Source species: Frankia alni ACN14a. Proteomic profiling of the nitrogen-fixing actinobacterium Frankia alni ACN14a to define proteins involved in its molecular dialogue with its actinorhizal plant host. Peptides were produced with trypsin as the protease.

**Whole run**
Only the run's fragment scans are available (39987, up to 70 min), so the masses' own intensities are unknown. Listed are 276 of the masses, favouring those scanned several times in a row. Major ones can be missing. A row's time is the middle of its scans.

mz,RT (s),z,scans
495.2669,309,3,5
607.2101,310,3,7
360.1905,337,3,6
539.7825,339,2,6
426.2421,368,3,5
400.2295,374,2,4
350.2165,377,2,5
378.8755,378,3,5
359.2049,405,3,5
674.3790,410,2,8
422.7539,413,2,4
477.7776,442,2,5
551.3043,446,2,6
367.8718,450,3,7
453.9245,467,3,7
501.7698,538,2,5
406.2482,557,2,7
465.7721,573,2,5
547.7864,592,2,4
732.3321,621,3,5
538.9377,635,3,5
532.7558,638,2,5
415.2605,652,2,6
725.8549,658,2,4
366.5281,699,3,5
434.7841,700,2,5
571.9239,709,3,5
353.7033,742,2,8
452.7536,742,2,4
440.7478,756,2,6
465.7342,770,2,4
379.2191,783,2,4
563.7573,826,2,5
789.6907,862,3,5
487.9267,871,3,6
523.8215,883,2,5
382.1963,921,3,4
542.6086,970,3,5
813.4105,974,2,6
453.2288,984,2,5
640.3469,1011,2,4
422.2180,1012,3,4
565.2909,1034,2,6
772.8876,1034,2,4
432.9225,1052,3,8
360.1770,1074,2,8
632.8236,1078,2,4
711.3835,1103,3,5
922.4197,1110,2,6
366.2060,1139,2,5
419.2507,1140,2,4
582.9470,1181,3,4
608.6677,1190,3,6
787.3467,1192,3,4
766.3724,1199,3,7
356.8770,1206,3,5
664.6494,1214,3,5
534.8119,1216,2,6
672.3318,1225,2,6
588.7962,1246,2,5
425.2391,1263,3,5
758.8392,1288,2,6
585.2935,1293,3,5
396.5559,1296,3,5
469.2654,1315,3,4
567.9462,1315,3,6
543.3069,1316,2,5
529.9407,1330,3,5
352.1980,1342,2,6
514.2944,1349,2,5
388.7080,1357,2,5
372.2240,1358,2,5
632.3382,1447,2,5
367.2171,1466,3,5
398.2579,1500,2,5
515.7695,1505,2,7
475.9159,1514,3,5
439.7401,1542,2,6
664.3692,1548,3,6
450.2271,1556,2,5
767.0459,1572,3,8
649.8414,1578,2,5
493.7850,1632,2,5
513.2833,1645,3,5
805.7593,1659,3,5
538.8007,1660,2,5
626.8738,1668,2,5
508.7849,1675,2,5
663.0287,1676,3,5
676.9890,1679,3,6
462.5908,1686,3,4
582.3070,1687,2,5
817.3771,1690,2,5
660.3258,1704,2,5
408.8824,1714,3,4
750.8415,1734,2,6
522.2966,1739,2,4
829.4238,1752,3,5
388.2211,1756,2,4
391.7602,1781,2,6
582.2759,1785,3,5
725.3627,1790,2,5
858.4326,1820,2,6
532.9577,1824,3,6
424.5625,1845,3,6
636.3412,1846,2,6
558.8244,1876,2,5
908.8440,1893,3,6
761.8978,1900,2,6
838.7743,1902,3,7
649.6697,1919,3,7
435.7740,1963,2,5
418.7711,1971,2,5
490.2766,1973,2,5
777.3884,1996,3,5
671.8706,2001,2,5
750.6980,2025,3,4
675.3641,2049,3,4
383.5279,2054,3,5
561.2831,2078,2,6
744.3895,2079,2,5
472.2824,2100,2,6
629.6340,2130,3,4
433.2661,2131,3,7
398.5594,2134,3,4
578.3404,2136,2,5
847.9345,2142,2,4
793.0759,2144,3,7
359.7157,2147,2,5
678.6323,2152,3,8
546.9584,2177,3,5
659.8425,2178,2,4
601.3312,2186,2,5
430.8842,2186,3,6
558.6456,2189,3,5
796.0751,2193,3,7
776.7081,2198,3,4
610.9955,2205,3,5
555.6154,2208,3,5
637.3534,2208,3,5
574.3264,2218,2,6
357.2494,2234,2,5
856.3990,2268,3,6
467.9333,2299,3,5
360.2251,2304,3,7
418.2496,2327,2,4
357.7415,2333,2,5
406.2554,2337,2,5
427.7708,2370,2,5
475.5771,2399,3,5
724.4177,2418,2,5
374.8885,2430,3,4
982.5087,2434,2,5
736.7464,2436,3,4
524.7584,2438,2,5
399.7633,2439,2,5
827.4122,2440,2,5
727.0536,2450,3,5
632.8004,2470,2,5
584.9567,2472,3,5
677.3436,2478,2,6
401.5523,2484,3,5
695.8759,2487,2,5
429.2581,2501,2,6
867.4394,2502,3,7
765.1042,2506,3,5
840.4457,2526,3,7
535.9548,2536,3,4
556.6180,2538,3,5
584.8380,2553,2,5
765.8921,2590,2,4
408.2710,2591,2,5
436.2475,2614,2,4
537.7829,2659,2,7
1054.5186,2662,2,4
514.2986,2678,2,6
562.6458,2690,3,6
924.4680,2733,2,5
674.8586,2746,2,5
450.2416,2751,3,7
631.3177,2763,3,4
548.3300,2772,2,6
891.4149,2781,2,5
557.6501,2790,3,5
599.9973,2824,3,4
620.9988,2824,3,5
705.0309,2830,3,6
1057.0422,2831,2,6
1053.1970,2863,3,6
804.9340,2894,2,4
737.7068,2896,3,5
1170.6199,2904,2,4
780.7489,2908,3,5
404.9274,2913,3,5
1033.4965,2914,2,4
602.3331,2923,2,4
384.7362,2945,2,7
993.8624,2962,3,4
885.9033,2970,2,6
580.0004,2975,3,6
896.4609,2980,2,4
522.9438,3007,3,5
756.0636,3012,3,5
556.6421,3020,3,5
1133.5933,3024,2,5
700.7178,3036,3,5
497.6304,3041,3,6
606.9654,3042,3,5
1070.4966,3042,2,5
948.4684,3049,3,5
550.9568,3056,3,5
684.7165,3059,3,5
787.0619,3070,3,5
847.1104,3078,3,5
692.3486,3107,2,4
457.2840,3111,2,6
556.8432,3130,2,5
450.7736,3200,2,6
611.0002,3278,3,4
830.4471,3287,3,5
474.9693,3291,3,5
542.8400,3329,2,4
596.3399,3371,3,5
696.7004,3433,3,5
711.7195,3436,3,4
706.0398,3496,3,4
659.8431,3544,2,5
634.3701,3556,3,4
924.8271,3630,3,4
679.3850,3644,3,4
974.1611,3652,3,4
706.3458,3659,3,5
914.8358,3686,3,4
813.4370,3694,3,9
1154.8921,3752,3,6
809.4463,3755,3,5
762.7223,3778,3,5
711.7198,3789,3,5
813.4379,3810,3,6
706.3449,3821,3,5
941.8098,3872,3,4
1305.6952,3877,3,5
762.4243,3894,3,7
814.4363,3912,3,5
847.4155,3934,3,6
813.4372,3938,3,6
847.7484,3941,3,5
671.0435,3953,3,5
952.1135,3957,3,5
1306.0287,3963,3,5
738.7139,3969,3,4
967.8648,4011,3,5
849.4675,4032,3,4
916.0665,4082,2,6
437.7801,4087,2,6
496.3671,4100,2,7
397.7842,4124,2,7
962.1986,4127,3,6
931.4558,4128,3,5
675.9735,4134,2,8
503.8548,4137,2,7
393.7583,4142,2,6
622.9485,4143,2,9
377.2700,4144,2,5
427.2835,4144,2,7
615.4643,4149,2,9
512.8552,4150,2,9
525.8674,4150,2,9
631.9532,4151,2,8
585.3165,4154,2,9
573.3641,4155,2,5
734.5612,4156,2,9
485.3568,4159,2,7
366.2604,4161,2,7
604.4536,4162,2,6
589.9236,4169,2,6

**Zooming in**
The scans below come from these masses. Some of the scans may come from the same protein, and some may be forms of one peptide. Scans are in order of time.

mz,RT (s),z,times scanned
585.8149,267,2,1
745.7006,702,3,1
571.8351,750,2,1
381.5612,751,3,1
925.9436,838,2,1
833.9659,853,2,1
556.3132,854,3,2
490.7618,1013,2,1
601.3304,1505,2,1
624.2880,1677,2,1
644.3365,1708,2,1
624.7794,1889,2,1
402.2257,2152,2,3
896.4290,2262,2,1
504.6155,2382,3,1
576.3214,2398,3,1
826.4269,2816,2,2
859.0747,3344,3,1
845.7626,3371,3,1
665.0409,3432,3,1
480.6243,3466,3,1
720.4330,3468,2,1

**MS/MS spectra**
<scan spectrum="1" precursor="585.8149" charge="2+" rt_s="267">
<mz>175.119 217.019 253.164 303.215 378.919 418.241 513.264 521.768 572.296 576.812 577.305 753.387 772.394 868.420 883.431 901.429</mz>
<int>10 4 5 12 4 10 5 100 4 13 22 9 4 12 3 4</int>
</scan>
Candidate sequences:
  LREGPAEDRK (90%)
Peak assignments: precursor-NH3++ at 577.305, precursor-H2O++ at 576.812, y2 at 303.215, b8 at 868.420, y3 at 418.241, b7 at 753.387, b2-NH3 at 253.164, y8 at 901.429, y7 at 772.394, y8-H2O at 883.431

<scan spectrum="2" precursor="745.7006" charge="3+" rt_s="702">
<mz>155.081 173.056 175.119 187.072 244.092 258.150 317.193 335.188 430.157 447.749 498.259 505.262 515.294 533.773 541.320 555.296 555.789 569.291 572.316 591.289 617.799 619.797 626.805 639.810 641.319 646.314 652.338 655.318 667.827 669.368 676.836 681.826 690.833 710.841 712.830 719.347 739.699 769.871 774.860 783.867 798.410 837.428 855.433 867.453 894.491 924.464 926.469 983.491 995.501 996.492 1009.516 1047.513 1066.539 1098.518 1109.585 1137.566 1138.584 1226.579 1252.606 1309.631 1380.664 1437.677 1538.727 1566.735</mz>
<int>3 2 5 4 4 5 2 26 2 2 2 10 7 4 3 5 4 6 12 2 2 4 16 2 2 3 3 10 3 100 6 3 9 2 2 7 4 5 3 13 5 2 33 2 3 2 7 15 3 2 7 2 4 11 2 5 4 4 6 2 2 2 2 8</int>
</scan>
Candidate sequences:
  AAGGKRPAGGADGADGAGEPGPTAAR (99%)
Peak assignments: y7 at 669.368, y9 at 855.433, y7++ at 335.188, b15++ at 626.805, y11 at 983.491, b19++ at 783.867, y6 at 572.316, y12 at 1098.518, b16++ at 655.318, b12++ at 505.262, b17++ at 690.833, b19 at 1566.735, y5 at 515.294, y10 at 926.469, b12 at 1009.516, b18++ at 719.347, b15 at 1252.606, b14++ at 569.291, b14 at 1137.566, y8 at 798.410, y5++ at 258.150, y1 at 175.119, b13++ at 533.773, y14 at 1226.579, internal GAD at 244.092, b13 at 1066.539, internal AD at 187.072, precursor-H2O+++ at 739.699, b19-H2O++ at 774.860, b16-H2O++ at 646.314, b6 at 541.320, b11 at 894.491, internal PG at 155.081, b17-H2O++ at 681.826, y7-NH3 at 652.338, b15-H2O++ at 617.799, y9-H2O at 837.428, y3 at 317.193, a14 at 1109.585, b16 at 1309.631, b11++ at 447.749, b17 at 1380.664, internal DG at 173.056, a19 at 1538.727, b18 at 1437.677

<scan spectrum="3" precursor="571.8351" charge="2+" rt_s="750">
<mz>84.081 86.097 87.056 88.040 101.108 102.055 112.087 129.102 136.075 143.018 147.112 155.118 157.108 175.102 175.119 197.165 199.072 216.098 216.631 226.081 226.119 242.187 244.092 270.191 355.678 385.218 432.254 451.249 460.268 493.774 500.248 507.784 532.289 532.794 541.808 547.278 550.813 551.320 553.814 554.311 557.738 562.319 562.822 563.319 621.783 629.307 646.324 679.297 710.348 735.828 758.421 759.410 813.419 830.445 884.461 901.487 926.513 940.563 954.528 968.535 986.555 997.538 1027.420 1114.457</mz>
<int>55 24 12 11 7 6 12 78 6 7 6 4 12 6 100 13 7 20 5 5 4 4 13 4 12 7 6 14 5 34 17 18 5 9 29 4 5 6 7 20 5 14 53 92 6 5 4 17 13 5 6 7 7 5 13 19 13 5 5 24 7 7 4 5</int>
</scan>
Candidate sequences:
  KLAALGERER (99%)
Peak assignments: y1 at 175.119, precursor-NH3++ at 563.319, imm(K-NH3) at 84.081, precursor-H2O++ at 562.822, b9 at 968.535, imm(L/I) at 86.097, y8 at 901.487, y9++ at 507.784, y8++ at 451.249, y8-NH3 at 884.461, y1-H2O at 157.108, imm(R-NH3) at 112.087, y9-NH3 at 997.538, y6 at 759.410, a1 at 101.108, y7-NH3 at 813.419, imm(E) at 102.055, a9 at 940.563, y3 at 460.268, y5-NH3 at 629.307, y7 at 830.445, b2 at 242.187, y5 at 646.324

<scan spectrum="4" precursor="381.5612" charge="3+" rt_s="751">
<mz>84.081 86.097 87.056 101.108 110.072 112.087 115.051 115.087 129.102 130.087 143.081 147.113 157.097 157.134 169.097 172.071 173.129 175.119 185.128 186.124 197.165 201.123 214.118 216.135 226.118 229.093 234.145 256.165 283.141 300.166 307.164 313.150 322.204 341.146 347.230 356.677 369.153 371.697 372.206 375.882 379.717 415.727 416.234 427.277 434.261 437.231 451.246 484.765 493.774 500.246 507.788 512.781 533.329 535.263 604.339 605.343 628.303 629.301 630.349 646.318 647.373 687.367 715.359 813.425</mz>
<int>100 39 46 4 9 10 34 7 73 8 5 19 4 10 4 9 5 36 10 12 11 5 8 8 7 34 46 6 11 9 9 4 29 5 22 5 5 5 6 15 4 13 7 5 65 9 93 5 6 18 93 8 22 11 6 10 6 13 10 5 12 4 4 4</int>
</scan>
The same neutral mass as scan 3, in a different charge state and at about the same time. Recurring here: that scan's y1, y8++ and y9++.
Candidate sequences:
  KLAALGERER (99%)
Peak assignments: imm(K-NH3) at 84.081, y9++ at 507.788, y8++ at 451.246, imm(L/I) at 86.097, y1 at 175.119, precursor-NH3+++ at 375.882, y7++ at 415.727, y5-NH3 at 629.301, imm(R-NH3) at 112.087, internal LAA at 256.165, y6-NH3++ at 371.697, a1 at 101.108, y7-NH3 at 813.425
Probable second peptide in the scan: GGNVSLSK [z=2] - b2 at 115.051, y1 at 147.113, b3 at 229.093, y2 at 234.145, y3 at 347.230, y4 at 434.261, y5 at 533.329, y6 at 647.373

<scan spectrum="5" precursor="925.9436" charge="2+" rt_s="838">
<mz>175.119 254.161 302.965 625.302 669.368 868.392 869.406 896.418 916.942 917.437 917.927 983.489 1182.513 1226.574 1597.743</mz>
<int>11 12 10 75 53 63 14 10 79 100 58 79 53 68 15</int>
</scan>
Relative to scan 2, the neutral mass is about 384.21 Da lighter. Shared peaks include that scan's y1, y7, y11 and y14. Moved by the same mass: that scan's b12 to 625.302 (b7 here), b15 to 868.392 (b10 here), b19 to 1182.513 (b14 here).
Candidate sequences:
  RPAGGADGADGAGEPGPTAAR (90%)
Peak assignments: precursor-H2O++ isotope at 917.437, precursor-H2O++ at 916.942, y11 at 983.489, b7 at 625.302, y14 at 1226.574, b10 at 868.392, y7 at 669.368, b14 at 1182.513, b2 at 254.161, y1 at 175.119

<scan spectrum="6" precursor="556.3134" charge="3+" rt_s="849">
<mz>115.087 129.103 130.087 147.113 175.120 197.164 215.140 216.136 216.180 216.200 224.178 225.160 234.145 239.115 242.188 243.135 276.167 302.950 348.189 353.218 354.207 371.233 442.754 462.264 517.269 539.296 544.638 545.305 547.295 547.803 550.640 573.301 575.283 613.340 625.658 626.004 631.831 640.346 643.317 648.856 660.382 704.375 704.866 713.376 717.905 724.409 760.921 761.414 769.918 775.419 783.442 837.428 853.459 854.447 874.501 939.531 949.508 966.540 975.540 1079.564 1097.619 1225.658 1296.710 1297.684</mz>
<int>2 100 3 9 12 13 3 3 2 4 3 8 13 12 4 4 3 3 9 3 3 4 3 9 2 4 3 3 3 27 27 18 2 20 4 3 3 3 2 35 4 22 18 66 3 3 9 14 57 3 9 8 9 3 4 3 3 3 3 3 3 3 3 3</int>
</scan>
Candidate sequences:
  KLEAGASARPLPQNSK (99%)
Peak assignments: y1-H2O at 129.103, y14++ at 713.376, y15++ at 769.918, y13++ at 648.856, precursor-NH3+++ at 550.640, y14-H2O++ at 704.375, y12++ at 613.340, y5 at 573.301, y14-NH3++ at 704.866, y15-NH3++ at 761.414, y2 at 234.145, y3 at 348.189, y7 at 783.442, y1 at 147.113, b15++ at 760.921, b2-NH3 at 225.160, b2 at 242.188, b13++ at 660.382, internal LE at 243.135, b3 at 371.233, internal LE-CO at 215.140, b2-H2O at 224.178, y13 at 1296.710, y2-H2O at 216.136, b9++ at 442.754, b3-H2O at 353.218, y1-NH3 at 130.087, y13-NH3++ at 640.346, y12 at 1225.658, y10 at 1097.619, b3-NH3 at 354.207, y8 at 939.531

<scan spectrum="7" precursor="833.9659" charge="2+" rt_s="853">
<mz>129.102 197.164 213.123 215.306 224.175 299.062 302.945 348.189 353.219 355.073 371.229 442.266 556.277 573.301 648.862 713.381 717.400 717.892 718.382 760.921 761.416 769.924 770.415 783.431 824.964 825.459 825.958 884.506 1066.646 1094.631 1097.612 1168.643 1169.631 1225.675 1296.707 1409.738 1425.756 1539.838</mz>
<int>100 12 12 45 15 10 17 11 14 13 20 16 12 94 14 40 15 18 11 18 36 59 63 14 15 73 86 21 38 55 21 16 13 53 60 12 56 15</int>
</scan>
Same neutral mass as scan 6, in a different charge state and at about the same time. The peaks in common include that scan's y5, y7, y10, y12, y13, y13++, y14++ and y15++.
Candidate sequences:
  KLEAGASARPLPQNSK (99%)
Peak assignments: y1-H2O at 129.102, y5 at 573.301, precursor-NH3++ isotope at 825.958, precursor-NH3++ at 825.459, y13 at 1296.707, y15++ at 769.924, y14 at 1425.756, b11 at 1094.631, y12 at 1225.675, y14++ at 713.381, a11 at 1066.646, y15-NH3++ at 761.416, y10 at 1097.612, b9 at 884.506, b3 at 371.229, b15++ at 760.921, b4 at 442.266, y11 at 1168.643, b14++ at 717.400, b2-H2O at 224.175, precursor-H2O++ at 824.964, b3-H2O at 353.219, y13++ at 648.862, y7 at 783.431, y5-NH3 at 556.277, y3 at 348.189

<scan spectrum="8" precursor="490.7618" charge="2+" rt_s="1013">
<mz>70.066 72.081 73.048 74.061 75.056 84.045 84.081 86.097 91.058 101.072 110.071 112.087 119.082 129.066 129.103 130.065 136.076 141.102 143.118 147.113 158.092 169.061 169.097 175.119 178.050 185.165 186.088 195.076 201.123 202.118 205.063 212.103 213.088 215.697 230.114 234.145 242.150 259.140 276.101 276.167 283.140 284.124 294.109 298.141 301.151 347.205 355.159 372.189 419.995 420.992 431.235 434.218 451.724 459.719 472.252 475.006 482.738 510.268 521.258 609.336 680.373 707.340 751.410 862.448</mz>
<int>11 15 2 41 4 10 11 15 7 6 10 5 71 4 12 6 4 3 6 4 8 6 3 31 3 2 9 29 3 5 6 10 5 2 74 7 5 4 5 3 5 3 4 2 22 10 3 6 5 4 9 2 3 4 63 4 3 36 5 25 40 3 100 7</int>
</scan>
Candidate sequences:
  TQAAVYATR (99%)
Peak assignments: y7 at 751.410, b2 at 230.114, a1 at 74.061, y6 at 680.373, y4 at 510.268, y1 at 175.119, y5 at 609.336, b3 at 301.151, imm(V) at 72.081, imm(Q-NH3) at 84.045, b2-H2O at 212.103, y3 at 347.205, y8-H2O++ at 431.235, y1-NH3 at 158.092, y8-NH3 at 862.448, b4 at 372.189, imm(Q) at 101.072, a2 at 202.118, b2-NH3 at 213.088, b3-H2O at 283.140, imm(R-NH3) at 112.087, internal AAV at 242.150, imm(Y) at 136.076, y2-NH3 at 259.140, y2 at 276.167, b4-NH3 at 355.159, b3-NH3 at 284.124

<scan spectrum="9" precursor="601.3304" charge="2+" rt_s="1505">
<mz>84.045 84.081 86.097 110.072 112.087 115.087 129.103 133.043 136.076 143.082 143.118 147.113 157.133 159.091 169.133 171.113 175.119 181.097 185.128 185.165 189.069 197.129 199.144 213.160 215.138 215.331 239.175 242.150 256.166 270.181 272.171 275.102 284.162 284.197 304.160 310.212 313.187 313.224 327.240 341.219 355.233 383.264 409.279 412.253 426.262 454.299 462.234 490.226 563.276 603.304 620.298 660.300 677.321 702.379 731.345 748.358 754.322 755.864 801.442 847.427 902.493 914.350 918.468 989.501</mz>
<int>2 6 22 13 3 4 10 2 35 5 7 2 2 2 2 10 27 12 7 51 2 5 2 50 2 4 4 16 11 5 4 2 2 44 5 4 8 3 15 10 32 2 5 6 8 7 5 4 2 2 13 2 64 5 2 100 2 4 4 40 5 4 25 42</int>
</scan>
Candidate sequences:
  VLAAVAGGTGTER (99%)
Peak assignments: y8 at 748.358, y7 at 677.321, a2 at 185.165, b2 at 213.160, b3 at 284.197, y11 at 989.501, y9 at 847.427, b4 at 355.233, y1 at 175.119, y10 at 918.468, imm(L/I) at 86.097, internal AAV at 242.150, a4 at 327.240, y6 at 620.298, internal LAA at 256.166, internal AV at 171.113, internal AAVA at 313.187, internal AV-CO at 143.118, internal LA at 185.128, b5 at 454.299, y4 at 462.234, internal AA at 143.082, y2 at 304.160, internal AA-CO at 115.087, imm(R-NH3) at 112.087, y5 at 563.276, internal LA-CO at 157.133, imm(E-H2O) at 84.045, y7-NH3 at 660.300

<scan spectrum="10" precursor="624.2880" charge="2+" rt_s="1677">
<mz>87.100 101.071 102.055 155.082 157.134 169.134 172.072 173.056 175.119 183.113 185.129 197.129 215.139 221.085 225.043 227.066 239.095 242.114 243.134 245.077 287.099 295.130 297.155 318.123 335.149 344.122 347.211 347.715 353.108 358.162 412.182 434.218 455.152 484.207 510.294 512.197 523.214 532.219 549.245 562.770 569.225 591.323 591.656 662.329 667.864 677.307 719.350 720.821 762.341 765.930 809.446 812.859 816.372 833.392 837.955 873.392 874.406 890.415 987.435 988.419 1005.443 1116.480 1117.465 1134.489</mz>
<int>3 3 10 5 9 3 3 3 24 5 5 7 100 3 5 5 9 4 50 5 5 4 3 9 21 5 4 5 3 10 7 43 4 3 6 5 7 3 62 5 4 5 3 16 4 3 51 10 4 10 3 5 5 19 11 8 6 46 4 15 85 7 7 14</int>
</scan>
Candidate sequences:
  LEDGNGIDVC[+57.0215]R (99%)
Peak assignments: a2 at 215.139, y9 at 1005.443, y4 at 549.245, y6 at 719.350, b2 at 243.134, y8 at 890.415, y3 at 434.218, y1 at 175.119, y2 at 335.149, y7 at 833.392, y5 at 662.329, y9-NH3 at 988.419, y10 at 1134.489, imm(E) at 102.055, b3 at 358.162, y2-NH3 at 318.123, y8-NH3 at 873.392, y10-NH3 at 1117.465, y10-H2O at 1116.480, b5-NH3 at 512.197, internal DGN at 287.099, internal DGNG at 344.122, internal ED at 245.077, y7-NH3 at 816.372, internal ED-H2O at 227.066, y9-H2O at 987.435, b6-NH3 at 569.225, internal GN at 172.072, internal DG at 173.056, y4-NH3 at 532.219

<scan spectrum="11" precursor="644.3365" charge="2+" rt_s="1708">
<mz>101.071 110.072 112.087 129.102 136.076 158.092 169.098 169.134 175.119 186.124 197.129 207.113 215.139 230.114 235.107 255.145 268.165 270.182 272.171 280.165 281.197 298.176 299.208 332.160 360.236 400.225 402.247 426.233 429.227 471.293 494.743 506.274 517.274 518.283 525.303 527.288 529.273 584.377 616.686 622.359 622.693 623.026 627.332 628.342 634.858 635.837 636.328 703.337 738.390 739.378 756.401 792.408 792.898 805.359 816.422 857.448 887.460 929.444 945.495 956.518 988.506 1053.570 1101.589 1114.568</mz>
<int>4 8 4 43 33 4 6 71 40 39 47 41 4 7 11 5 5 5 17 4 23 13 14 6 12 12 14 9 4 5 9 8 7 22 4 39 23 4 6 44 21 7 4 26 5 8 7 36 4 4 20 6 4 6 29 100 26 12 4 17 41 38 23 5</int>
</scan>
Candidate sequences:
  AYPVTQVEQPR (99%)
Peak assignments: y7 at 857.448, internal PV-CO at 169.134, internal PV at 197.129, a2 at 207.113, y1 at 175.119, y9++ at 527.288, y9 at 1053.570, imm(Y) at 136.076, y5 at 628.342, y4 at 529.273, y9-H2O++ at 518.283, y6 at 756.401, y8 at 956.518, y2 at 272.171, internal PVT at 298.176, b2 at 235.107, internal PVTQ at 426.233, internal TQ at 230.114, b3 at 332.160, y2-NH3 at 255.145, imm(R-NH3) at 112.087, y6-H2O at 738.390, y6-NH3 at 739.378, internal PVTQV at 525.303, imm(Q) at 101.071, y1-NH3 at 158.092, y7++ at 429.227, internal PVT-H2O at 280.165
Probable second peptide in the scan: GKLTALGEDNLR [z=2] - b2 at 186.124, b3 at 299.208, y3 at 402.247, b5 at 471.293, y4 at 517.274, b6 at 584.377, y6 at 703.337, y7 at 816.422, y8 at 887.460, y9 at 988.506, y10 at 1101.589

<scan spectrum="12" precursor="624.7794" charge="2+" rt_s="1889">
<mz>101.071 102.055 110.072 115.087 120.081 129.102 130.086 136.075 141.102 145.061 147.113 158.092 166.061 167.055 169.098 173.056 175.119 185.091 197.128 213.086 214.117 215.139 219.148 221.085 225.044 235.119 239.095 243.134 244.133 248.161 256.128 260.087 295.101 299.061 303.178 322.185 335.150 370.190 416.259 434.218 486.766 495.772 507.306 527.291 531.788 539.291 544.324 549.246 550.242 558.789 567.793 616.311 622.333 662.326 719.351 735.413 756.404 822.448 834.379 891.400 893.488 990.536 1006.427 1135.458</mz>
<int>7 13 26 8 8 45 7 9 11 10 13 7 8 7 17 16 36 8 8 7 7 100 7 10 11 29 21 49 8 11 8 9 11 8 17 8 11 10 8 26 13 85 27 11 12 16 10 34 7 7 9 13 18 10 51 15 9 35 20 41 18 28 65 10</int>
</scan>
Compared with scan 10, the neutral mass is about 0.98 Da heavier. Shared peaks include scan 10's b2, y1, y2, y3, y4, y5 and y6. Moved by the same mass: that scan's y7 to 834.379, y8 to 891.400, y9 to 1006.427.
Candidate sequences:
  LEDGN[+0.9840]GIDVC[+57.0215]R (99%)
Peak assignments: a2 at 215.139, y9 at 1006.427, y6 at 719.351, b2 at 243.134, y8 at 891.400, y1 at 175.119, y4 at 549.246, y3 at 434.218, y7 at 834.379, imm(E) at 102.055, y2 at 335.150, y5 at 662.326, y1-NH3 at 158.092

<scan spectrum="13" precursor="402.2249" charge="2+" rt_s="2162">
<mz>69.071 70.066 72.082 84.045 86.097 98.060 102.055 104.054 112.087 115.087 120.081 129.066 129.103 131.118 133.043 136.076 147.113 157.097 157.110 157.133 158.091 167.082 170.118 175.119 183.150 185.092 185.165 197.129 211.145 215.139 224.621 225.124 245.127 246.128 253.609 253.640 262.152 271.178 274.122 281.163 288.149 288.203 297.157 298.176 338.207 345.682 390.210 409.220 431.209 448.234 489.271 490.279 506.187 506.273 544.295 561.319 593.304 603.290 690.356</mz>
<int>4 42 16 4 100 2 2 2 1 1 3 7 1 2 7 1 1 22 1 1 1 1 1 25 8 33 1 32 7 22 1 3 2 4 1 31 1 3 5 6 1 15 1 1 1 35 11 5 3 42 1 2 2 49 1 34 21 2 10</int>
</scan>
Candidate sequences:
  IPSPFSR (99%)
Peak assignments: imm(L/I) at 86.097, y4 at 506.273, imm(P) at 70.066, y6++ at 345.682, internal PS at 185.092, y4++ at 253.640, y1 at 175.119, internal PS-CO at 157.097, y5 at 593.304, y6 at 690.356, a2 at 183.150, b2 at 211.145, y3 at 409.220, imm(F) at 120.081, y2-NH3 at 245.127, internal PS-H2O at 167.082, y2 at 262.152, y5++ at 297.157, y5-H2O++ at 288.149, y1-H2O at 157.110, b3 at 298.176, y1-NH3 at 158.091, imm(R-NH3) at 112.087

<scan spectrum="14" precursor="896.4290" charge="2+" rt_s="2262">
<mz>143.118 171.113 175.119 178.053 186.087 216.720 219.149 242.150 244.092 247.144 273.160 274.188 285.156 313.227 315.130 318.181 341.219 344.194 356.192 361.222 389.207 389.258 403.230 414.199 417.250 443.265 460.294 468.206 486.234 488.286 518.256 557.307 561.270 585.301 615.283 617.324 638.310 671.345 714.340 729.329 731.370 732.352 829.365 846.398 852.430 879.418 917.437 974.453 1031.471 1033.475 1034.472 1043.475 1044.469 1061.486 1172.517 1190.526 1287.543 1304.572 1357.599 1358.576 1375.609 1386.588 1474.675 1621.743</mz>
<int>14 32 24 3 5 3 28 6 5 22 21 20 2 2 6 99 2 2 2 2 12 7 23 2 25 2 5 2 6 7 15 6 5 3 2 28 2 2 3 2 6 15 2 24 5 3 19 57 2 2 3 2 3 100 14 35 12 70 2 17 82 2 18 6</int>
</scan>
Candidate sequences:
  AVFVANESGANDVDEVR (99%)
Peak assignments: y10 at 1061.486, b3 at 318.181, y13 at 1375.609, y12 at 1304.572, y9 at 974.453, y11 at 1190.526, b2 at 171.113, internal VF-CO at 219.149, y5 at 617.324, b4 at 417.250, y1 at 175.119, y7 at 846.398, y3 at 403.230, internal VF at 247.144, y2 at 274.188, y8 at 917.437, y14 at 1474.675, y13-NH3 at 1358.576, y4 at 518.256, y6 at 732.352, a2 at 143.118, y11-H2O at 1172.517, y12-NH3 at 1287.543, b5 at 488.286, internal ANE at 315.130, b7 at 731.370, y15 at 1621.743, internal NE at 244.092, a5 at 460.294, internal AN at 186.087, b6-NH3 at 585.301, y10-NH3 at 1044.469, b7-NH3 at 714.340, internal VANE at 414.199, internal VAN at 285.156, y14-NH3++ at 729.329, b11-NH3 at 1043.475, y13-H2O at 1357.599, y7-NH3 at 829.365

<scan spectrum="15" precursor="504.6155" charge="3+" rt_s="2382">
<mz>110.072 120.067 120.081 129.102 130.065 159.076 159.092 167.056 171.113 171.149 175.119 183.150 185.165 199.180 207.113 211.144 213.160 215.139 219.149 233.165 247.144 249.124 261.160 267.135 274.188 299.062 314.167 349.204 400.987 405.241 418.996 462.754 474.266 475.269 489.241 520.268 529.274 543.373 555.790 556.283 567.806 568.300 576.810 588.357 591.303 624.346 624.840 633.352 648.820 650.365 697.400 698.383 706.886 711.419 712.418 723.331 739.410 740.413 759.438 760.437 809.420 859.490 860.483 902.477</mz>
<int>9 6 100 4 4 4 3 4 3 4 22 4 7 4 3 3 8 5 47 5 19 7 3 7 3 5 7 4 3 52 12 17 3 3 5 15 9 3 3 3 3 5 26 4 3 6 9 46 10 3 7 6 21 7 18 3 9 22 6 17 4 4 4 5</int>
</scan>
Candidate sequences:
  VFLLDDHEIVRR (99%)
Peak assignments: imm(F) at 120.081, y6++ at 405.241, a2 at 219.149, y10++ at 633.352, y9++ at 576.810, y1 at 175.119, y11++ at 706.886, b2 at 247.144, y7++ at 462.754, y8++ at 520.268, y10-NH3++ at 624.840, imm(H) at 110.072, internal IV at 213.160, internal IV-CO at 185.165, y10-H2O++ at 624.346, internal FL-CO at 233.165, y9-NH3++ at 568.300, y4 at 543.373, internal FL at 261.160, y9-H2O++ at 567.806

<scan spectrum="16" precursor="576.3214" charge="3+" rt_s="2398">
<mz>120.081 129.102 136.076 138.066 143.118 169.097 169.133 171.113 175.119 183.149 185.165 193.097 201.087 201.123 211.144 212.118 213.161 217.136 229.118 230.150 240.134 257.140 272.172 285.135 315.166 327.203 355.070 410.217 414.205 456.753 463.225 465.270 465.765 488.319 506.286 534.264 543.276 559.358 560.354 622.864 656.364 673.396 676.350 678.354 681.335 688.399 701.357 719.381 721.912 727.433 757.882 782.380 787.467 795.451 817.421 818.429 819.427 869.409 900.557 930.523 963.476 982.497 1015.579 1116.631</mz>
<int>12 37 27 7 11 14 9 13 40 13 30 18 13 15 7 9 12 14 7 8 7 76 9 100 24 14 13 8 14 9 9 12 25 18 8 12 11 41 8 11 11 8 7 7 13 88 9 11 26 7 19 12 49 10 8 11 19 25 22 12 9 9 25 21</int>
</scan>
Candidate sequences:
  HFPTKTDLVEATLVR (99%)
Peak assignments: b2 at 285.135, y6 at 688.399, a2 at 257.140, y7 at 787.467, y5 at 559.358, y1 at 175.119, internal LV-CO at 185.165, y13++ at 721.912, y9 at 1015.579, y8 at 900.557, y10 at 1116.631, y4 at 488.319, internal DL-CO at 201.123, b7++ at 414.205, internal PTK at 327.203, internal EA at 201.087, imm(F) at 120.081, internal LV at 213.161, internal PTKTDL at 656.364, internal PTKTD at 543.276, y11++ at 622.864, y14++ at 795.451, internal TK at 230.150, y12++ at 673.396, internal DL at 229.118

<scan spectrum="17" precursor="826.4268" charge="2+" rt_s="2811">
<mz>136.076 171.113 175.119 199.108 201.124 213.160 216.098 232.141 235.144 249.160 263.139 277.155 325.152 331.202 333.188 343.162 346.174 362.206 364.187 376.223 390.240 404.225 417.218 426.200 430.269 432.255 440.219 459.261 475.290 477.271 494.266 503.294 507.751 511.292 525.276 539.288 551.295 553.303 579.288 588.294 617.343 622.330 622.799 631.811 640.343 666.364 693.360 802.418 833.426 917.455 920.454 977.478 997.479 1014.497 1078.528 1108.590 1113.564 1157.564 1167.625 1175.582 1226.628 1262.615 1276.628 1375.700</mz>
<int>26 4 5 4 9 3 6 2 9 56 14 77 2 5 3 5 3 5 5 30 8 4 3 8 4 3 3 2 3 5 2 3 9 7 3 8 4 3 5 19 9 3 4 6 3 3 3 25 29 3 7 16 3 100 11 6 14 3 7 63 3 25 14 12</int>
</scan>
Candidate sequences:
  LYLSPTGSPNAFATGR (99%)
Peak assignments: b2 at 277.155, y12 at 1175.582, a2 at 249.160, y8 at 833.426, imm(Y) at 136.076, y13 at 1262.615, y12++ at 588.294, y10 at 977.478, y14 at 1375.700, y11 at 1078.528, internal LS at 201.124, b3 at 390.240, y9 at 920.454, y13++ at 631.811, b4 at 477.271, internal YLS at 364.187, y12-H2O++ at 579.288, internal SPTG at 343.162, y1 at 175.119, y4 at 404.225, y5 at 551.295, internal PT at 199.108, internal PT-CO at 171.113, y13-H2O++ at 622.799, y12-H2O at 1157.564, internal YLS-H2O at 346.174, y8++ at 417.218, y3 at 333.188, y6 at 622.330, y2 at 232.141, b4-H2O at 459.261

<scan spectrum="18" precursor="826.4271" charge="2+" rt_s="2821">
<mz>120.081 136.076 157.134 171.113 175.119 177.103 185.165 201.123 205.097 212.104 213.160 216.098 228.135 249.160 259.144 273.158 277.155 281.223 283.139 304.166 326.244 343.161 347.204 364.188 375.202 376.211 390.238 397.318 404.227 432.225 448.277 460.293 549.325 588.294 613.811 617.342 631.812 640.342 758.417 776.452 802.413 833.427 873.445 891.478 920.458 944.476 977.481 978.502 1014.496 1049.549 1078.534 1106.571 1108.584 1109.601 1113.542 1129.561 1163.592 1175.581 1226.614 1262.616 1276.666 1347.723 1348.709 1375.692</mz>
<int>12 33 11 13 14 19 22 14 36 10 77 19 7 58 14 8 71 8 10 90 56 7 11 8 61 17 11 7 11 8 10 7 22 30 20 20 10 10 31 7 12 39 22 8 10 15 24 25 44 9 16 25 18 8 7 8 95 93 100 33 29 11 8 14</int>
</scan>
Same precursor as scan 17 and at about the same time. The peaks in common include that scan's y9, y10, y11, y12, y12++, y13, y13++ and y14.
Candidate sequences:
  LYLSPTGSPNAFATGR (99%)
Peak assignments: y12 at 1175.581, b2 at 277.155, a2 at 249.160, y8 at 833.427, imm(Y) at 136.076, y13 at 1262.616, y12++ at 588.294, y10 at 977.481, y11 at 1078.534, y14 at 1375.692, y1 at 175.119, b2-H2O at 259.144, imm(F) at 120.081, y4 at 404.227, b3 at 390.238, y9 at 920.458, y13++ at 631.812, internal PNA at 283.139, internal YLS at 364.188, internal SPTG at 343.161
Probable second peptide in the scan: GFVAIGGASDQVTTSLK [z=2] - b2 at 205.097, b3 at 304.166, b4 at 375.202, y4 at 448.277, y5 at 549.325, y7 at 776.452, y8 at 891.478, y10 at 1049.549, y11 at 1106.571, y12 at 1163.592

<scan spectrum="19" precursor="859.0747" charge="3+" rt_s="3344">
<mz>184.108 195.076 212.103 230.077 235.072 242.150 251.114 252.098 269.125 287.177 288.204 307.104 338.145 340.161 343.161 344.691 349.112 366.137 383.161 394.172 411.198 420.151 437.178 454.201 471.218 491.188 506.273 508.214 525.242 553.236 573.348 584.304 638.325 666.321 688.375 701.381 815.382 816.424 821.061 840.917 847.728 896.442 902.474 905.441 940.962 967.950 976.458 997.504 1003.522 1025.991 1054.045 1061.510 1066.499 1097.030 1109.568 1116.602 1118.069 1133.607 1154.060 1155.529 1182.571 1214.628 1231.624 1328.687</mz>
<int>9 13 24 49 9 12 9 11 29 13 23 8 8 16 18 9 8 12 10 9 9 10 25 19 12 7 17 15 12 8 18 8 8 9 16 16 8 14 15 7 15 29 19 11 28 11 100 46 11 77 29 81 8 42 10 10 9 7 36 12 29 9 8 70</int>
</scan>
Candidate sequences:
  NPGNAAVC[+57.0215]C[+57.0215]TEGILALMDDRELR (99%)
Peak assignments: y16++ at 976.458, y18++ at 1061.510, y17++ at 1025.991, y19++ at 1097.030, y20++ at 1154.060, y15++ at 896.442, y21++ at 1182.571, b3 at 269.125, b5-NH3 at 437.178, b2 at 212.103, y2 at 288.204, b5 at 454.201, y4 at 573.348, y5 at 688.375, internal PGNA at 340.161, y12++ at 701.381, b6-NH3 at 508.214, y22+++ at 821.061, y14++ at 816.424, b2-NH3 at 195.076, y4++ at 287.177, b6 at 525.242, internal AAV at 242.150, b3-NH3 at 252.098, y16-NH3++ at 967.950, b3-H2O at 251.114, y5++ at 344.691, y10-NH3 at 1214.628, internal PGNAA at 411.198, a2 at 184.108
Probable second peptide in the scan: DNLQIIAEASGHPDITPALDSFPR [z=3] - b2 at 230.077, b3 at 343.161, b4 at 471.218, y4 at 506.273, b5 at 584.304, y8 at 902.474, y9 at 1003.522, y10 at 1116.602, y12 at 1328.687

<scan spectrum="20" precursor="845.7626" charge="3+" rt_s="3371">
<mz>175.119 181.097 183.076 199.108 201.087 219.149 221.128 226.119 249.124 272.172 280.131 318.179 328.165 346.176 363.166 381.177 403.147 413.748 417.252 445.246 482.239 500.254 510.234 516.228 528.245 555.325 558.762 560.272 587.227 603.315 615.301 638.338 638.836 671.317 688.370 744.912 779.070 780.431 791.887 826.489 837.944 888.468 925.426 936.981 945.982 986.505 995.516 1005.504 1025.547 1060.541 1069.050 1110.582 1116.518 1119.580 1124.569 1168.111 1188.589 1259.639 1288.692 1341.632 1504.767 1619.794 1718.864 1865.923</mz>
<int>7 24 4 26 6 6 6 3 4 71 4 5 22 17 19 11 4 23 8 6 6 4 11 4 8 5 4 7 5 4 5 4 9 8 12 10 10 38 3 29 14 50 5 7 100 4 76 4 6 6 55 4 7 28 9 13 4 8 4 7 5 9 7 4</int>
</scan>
Candidate sequences:
  EAPTFVDTDALVAYTDGLRVEPR (99%)
Peak assignments: y17++ at 945.982, y18++ at 995.516, y2 at 272.172, y19++ at 1069.050, y16++ at 888.468, y14++ at 780.431, y7 at 826.489, y20++ at 1119.580, internal PT at 199.108, internal PT-H2O at 181.097, y7++ at 413.748, internal PTF-H2O at 328.165, internal PTF at 346.176, y15++ at 837.944, y21++ at 1168.111, y12++ at 688.370, b4-H2O at 381.177, y21+++ at 779.070, y13++ at 744.912, y11++ at 638.836, b5-H2O at 528.245, internal PTFVD at 560.272, y1 at 175.119, y17-H2O++ at 936.981, internal PTFV at 445.246, b2 at 201.087, y19-NH3++ at 1060.541, y9-NH3 at 1025.547, internal TF-CO at 221.128, internal DTDA at 403.147, y18-H2O++ at 986.505, internal TF at 249.124, b3-H2O at 280.131, b2-H2O at 183.076, y10++ at 603.315

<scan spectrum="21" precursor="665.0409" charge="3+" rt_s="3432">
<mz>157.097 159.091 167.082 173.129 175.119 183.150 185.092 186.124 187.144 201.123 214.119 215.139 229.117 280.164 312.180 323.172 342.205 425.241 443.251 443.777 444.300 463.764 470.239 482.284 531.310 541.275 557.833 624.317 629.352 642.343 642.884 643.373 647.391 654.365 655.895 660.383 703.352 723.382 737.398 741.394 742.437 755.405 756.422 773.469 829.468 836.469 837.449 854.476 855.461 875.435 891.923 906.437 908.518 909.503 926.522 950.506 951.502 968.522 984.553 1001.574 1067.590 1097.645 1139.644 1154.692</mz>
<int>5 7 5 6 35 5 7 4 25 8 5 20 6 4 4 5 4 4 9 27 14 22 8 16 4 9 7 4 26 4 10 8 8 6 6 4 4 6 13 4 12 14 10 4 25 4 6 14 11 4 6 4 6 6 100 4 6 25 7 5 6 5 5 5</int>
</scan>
Candidate sequences:
  LPGPAFATVNVPSLFGLHR (98%)
Peak assignments: y8 at 926.522, y1 at 175.119, y5 at 629.352, b10 at 968.522, y7 at 829.468, y8++ at 463.764, y4 at 482.284, b8 at 755.405, b9 at 854.476, b8-H2O at 737.398, y6 at 742.437, internal PGPAFA at 541.275, internal TV at 201.123, internal PGPAF at 470.239, internal PS at 185.092, b7 at 654.365, b10-NH3 at 951.502, y8-H2O at 908.518, y8-NH3 at 909.503, b11 at 1067.590, internal TV-CO at 173.129, internal VN at 214.119, internal PGPA at 323.172, internal PS-H2O at 167.082, internal PS-CO at 157.097, a2 at 183.150, internal VN-CO at 186.124, b9-H2O at 836.469, b10-H2O at 950.506, y2 at 312.180
Probable second peptide in the scan: TLIDLLTDLRR [z=2] - b2 at 215.139, b4 at 443.251, y5 at 660.383, y6 at 773.469, y8 at 1001.574

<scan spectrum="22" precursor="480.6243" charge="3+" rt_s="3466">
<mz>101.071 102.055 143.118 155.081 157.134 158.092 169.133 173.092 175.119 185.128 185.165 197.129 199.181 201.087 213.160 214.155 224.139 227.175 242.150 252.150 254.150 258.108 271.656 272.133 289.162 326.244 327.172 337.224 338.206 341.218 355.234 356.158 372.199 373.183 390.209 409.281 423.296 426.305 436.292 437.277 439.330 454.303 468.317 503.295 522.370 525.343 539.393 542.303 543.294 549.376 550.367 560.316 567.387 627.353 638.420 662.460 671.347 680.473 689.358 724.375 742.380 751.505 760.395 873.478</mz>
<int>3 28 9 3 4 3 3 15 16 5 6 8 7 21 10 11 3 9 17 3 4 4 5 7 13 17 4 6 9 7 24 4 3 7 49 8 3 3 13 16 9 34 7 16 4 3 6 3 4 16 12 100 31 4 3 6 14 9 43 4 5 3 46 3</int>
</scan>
Candidate sequences:
  QILVLIAEGLTNR (99%)
Peak assignments: y5 at 560.316, y3 at 390.209, y7 at 760.395, y6 at 689.358, b4 at 454.303, b5 at 567.387, imm(E) at 102.055, b3 at 355.234, internal AE at 201.087, b2 at 242.150, internal ILV at 326.244, y1 at 175.119, y4 at 503.295, b4-NH3 at 437.277, b5-H2O at 549.376, internal AE-CO at 173.092, y6-H2O at 671.347, b4-H2O at 436.292, y2 at 289.162, a2 at 214.155, internal LV at 213.160, b3-NH3 at 338.206, b6 at 680.473, internal ILVL at 439.330, internal IL at 227.175, y2-NH3 at 272.133, internal IL-CO at 199.181, y3-NH3 at 373.183, b3-H2O at 337.224, a5 at 539.393, internal LV-CO at 185.165, b6-H2O at 662.460, y7-H2O at 742.380, internal IA at 185.128, y5-H2O++ at 271.656, y5-NH3 at 543.294, internal IA-CO at 157.134, internal AEG at 258.108, y5-H2O at 542.303, y1-NH3 at 158.092, a1 at 101.071, y3-H2O at 372.199, b2-H2O at 224.139, b7 at 751.505, a4 at 426.305, y8 at 873.478, y4++ at 252.150

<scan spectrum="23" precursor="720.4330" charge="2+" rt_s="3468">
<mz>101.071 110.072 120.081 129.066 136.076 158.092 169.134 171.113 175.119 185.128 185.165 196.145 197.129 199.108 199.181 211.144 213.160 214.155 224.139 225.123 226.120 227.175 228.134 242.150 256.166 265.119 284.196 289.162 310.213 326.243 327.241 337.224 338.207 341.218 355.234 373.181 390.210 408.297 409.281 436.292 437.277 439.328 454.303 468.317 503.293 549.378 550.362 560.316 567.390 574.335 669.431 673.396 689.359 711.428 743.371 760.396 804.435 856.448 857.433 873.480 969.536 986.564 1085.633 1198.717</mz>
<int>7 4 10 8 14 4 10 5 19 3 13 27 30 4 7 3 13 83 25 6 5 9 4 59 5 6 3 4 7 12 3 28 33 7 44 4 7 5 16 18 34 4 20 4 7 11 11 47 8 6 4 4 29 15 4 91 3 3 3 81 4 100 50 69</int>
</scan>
The same neutral mass as scan 22, at another charge and at about the same time. Shared peaks include scan 22's y1, y2, y3, y4, y5, y6, y7 and y8.
Candidate sequences:
  QILVLIAEGLTNR (99%)
Peak assignments: y9 at 986.564, y7 at 760.396, a2 at 214.155, y8 at 873.480, y11 at 1198.717, b2 at 242.150, y10 at 1085.633, y5 at 560.316, b3 at 355.234, b4-NH3 at 437.277, b3-NH3 at 338.207, y6 at 689.359, b3-H2O at 337.224, b2-H2O at 224.139, b4 at 454.303, y1 at 175.119, b4-H2O at 436.292, precursor-H2O++ at 711.428, internal LV at 213.160, internal LV-CO at 185.165, internal ILV at 326.243, b5-H2O at 549.378, b5-NH3 at 550.362, internal IL at 227.175, b5 at 567.390, y4 at 503.293, a1 at 101.071, y3 at 390.210, internal IL-CO at 199.181, b2-NH3 at 225.123, internal GL at 171.113, internal ILVL at 439.328, y1-NH3 at 158.092, y3-NH3 at 373.181, y2 at 289.162, y7-NH3 at 743.371, y9-NH3 at 969.536, a3 at 327.241, y8-NH3 at 856.448, internal IA at 185.128

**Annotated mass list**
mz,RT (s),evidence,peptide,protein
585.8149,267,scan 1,LREGPAEDRK,Two-component system response regulator (Q0RJ86)
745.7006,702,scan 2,AAGGKRPAGGADGADGAGEPGPTAAR,ybeY
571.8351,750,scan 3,KLAALGERER,Two-component system response regulator (Q0RJ86)
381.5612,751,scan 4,KLAALGERER,Two-component system response regulator (Q0RJ86)
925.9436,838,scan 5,RPAGGADGADGAGEPGPTAAR,ybeY
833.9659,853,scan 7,KLEAGASARPLPQNSK,htpX
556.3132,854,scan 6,KLEAGASARPLPQNSK,htpX
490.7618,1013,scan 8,TQAAVYATR,Two-component system response regulator (Q0RJ86)
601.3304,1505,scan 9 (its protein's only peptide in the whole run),VLAAVAGGTGTER,mobA (rests on one peptide)
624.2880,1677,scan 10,LEDGNGIDVC[+57.0215]R,Two-component system response regulator (Q0RJ86)
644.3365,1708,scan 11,AYPVTQVEQPR,htpX
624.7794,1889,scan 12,LEDGN[+0.9840]GIDVC[+57.0215]R,Two-component system response regulator (Q0RJ86)
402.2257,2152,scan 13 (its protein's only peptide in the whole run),IPSPFSR,ATP-dependent DNA helicase II (Q0REW8) (rests on one peptide)
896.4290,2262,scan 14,AVFVANESGANDVDEVR,ybeY
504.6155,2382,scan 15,VFLLDDHEIVRR,Two-component system response regulator (Q0RJ86)
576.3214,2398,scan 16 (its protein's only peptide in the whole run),HFPTKTDLVEATLVR,Transcriptional regulator (Q0RLP1) (rests on one peptide)
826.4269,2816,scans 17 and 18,LYLSPTGSPNAFATGR,htpX
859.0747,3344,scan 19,NPGNAAVC[+57.0215]C[+57.0215]TEGILALMDDRELR,htpX
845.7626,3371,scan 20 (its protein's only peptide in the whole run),EAPTFVDTDALVAYTDGLRVEPR,DUF124 domain-containing protein (Q0RHB3) (rests on one peptide)
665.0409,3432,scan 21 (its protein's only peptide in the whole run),LPGPAFATVNVPSLFGLHR,Iron-containing redox enzyme family protein (Q0RBR4) (rests on one peptide)
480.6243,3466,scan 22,QILVLIAEGLTNR,Two-component system response regulator (Q0RJ86)
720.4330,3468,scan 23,QILVLIAEGLTNR,Two-component system response regulator (Q0RJ86)

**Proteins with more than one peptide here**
- Scans 1, 3, 4, 8, 10, 12, 15, 22 and 23: 6 peptides of Two-component system response regulator (FRAAL3783, Q0RJ86). These scans cover residues 6-17, 59-69, 139-170 and 200-208 of its 211 residues.
- Scans 2, 5 and 14: 3 peptides of Endoribonuclease YbeY (ybeY, Q0RP74). These scans cover residues 2-18 and 156-181 of its 181 residues.
- Scans 6, 7, 11, 17, 18 and 19: 4 peptides of Protease HtpX homolog (htpX, Q0RRU7). These scans cover residues 62-72, 91-129 and 230-245 of its 290 residues.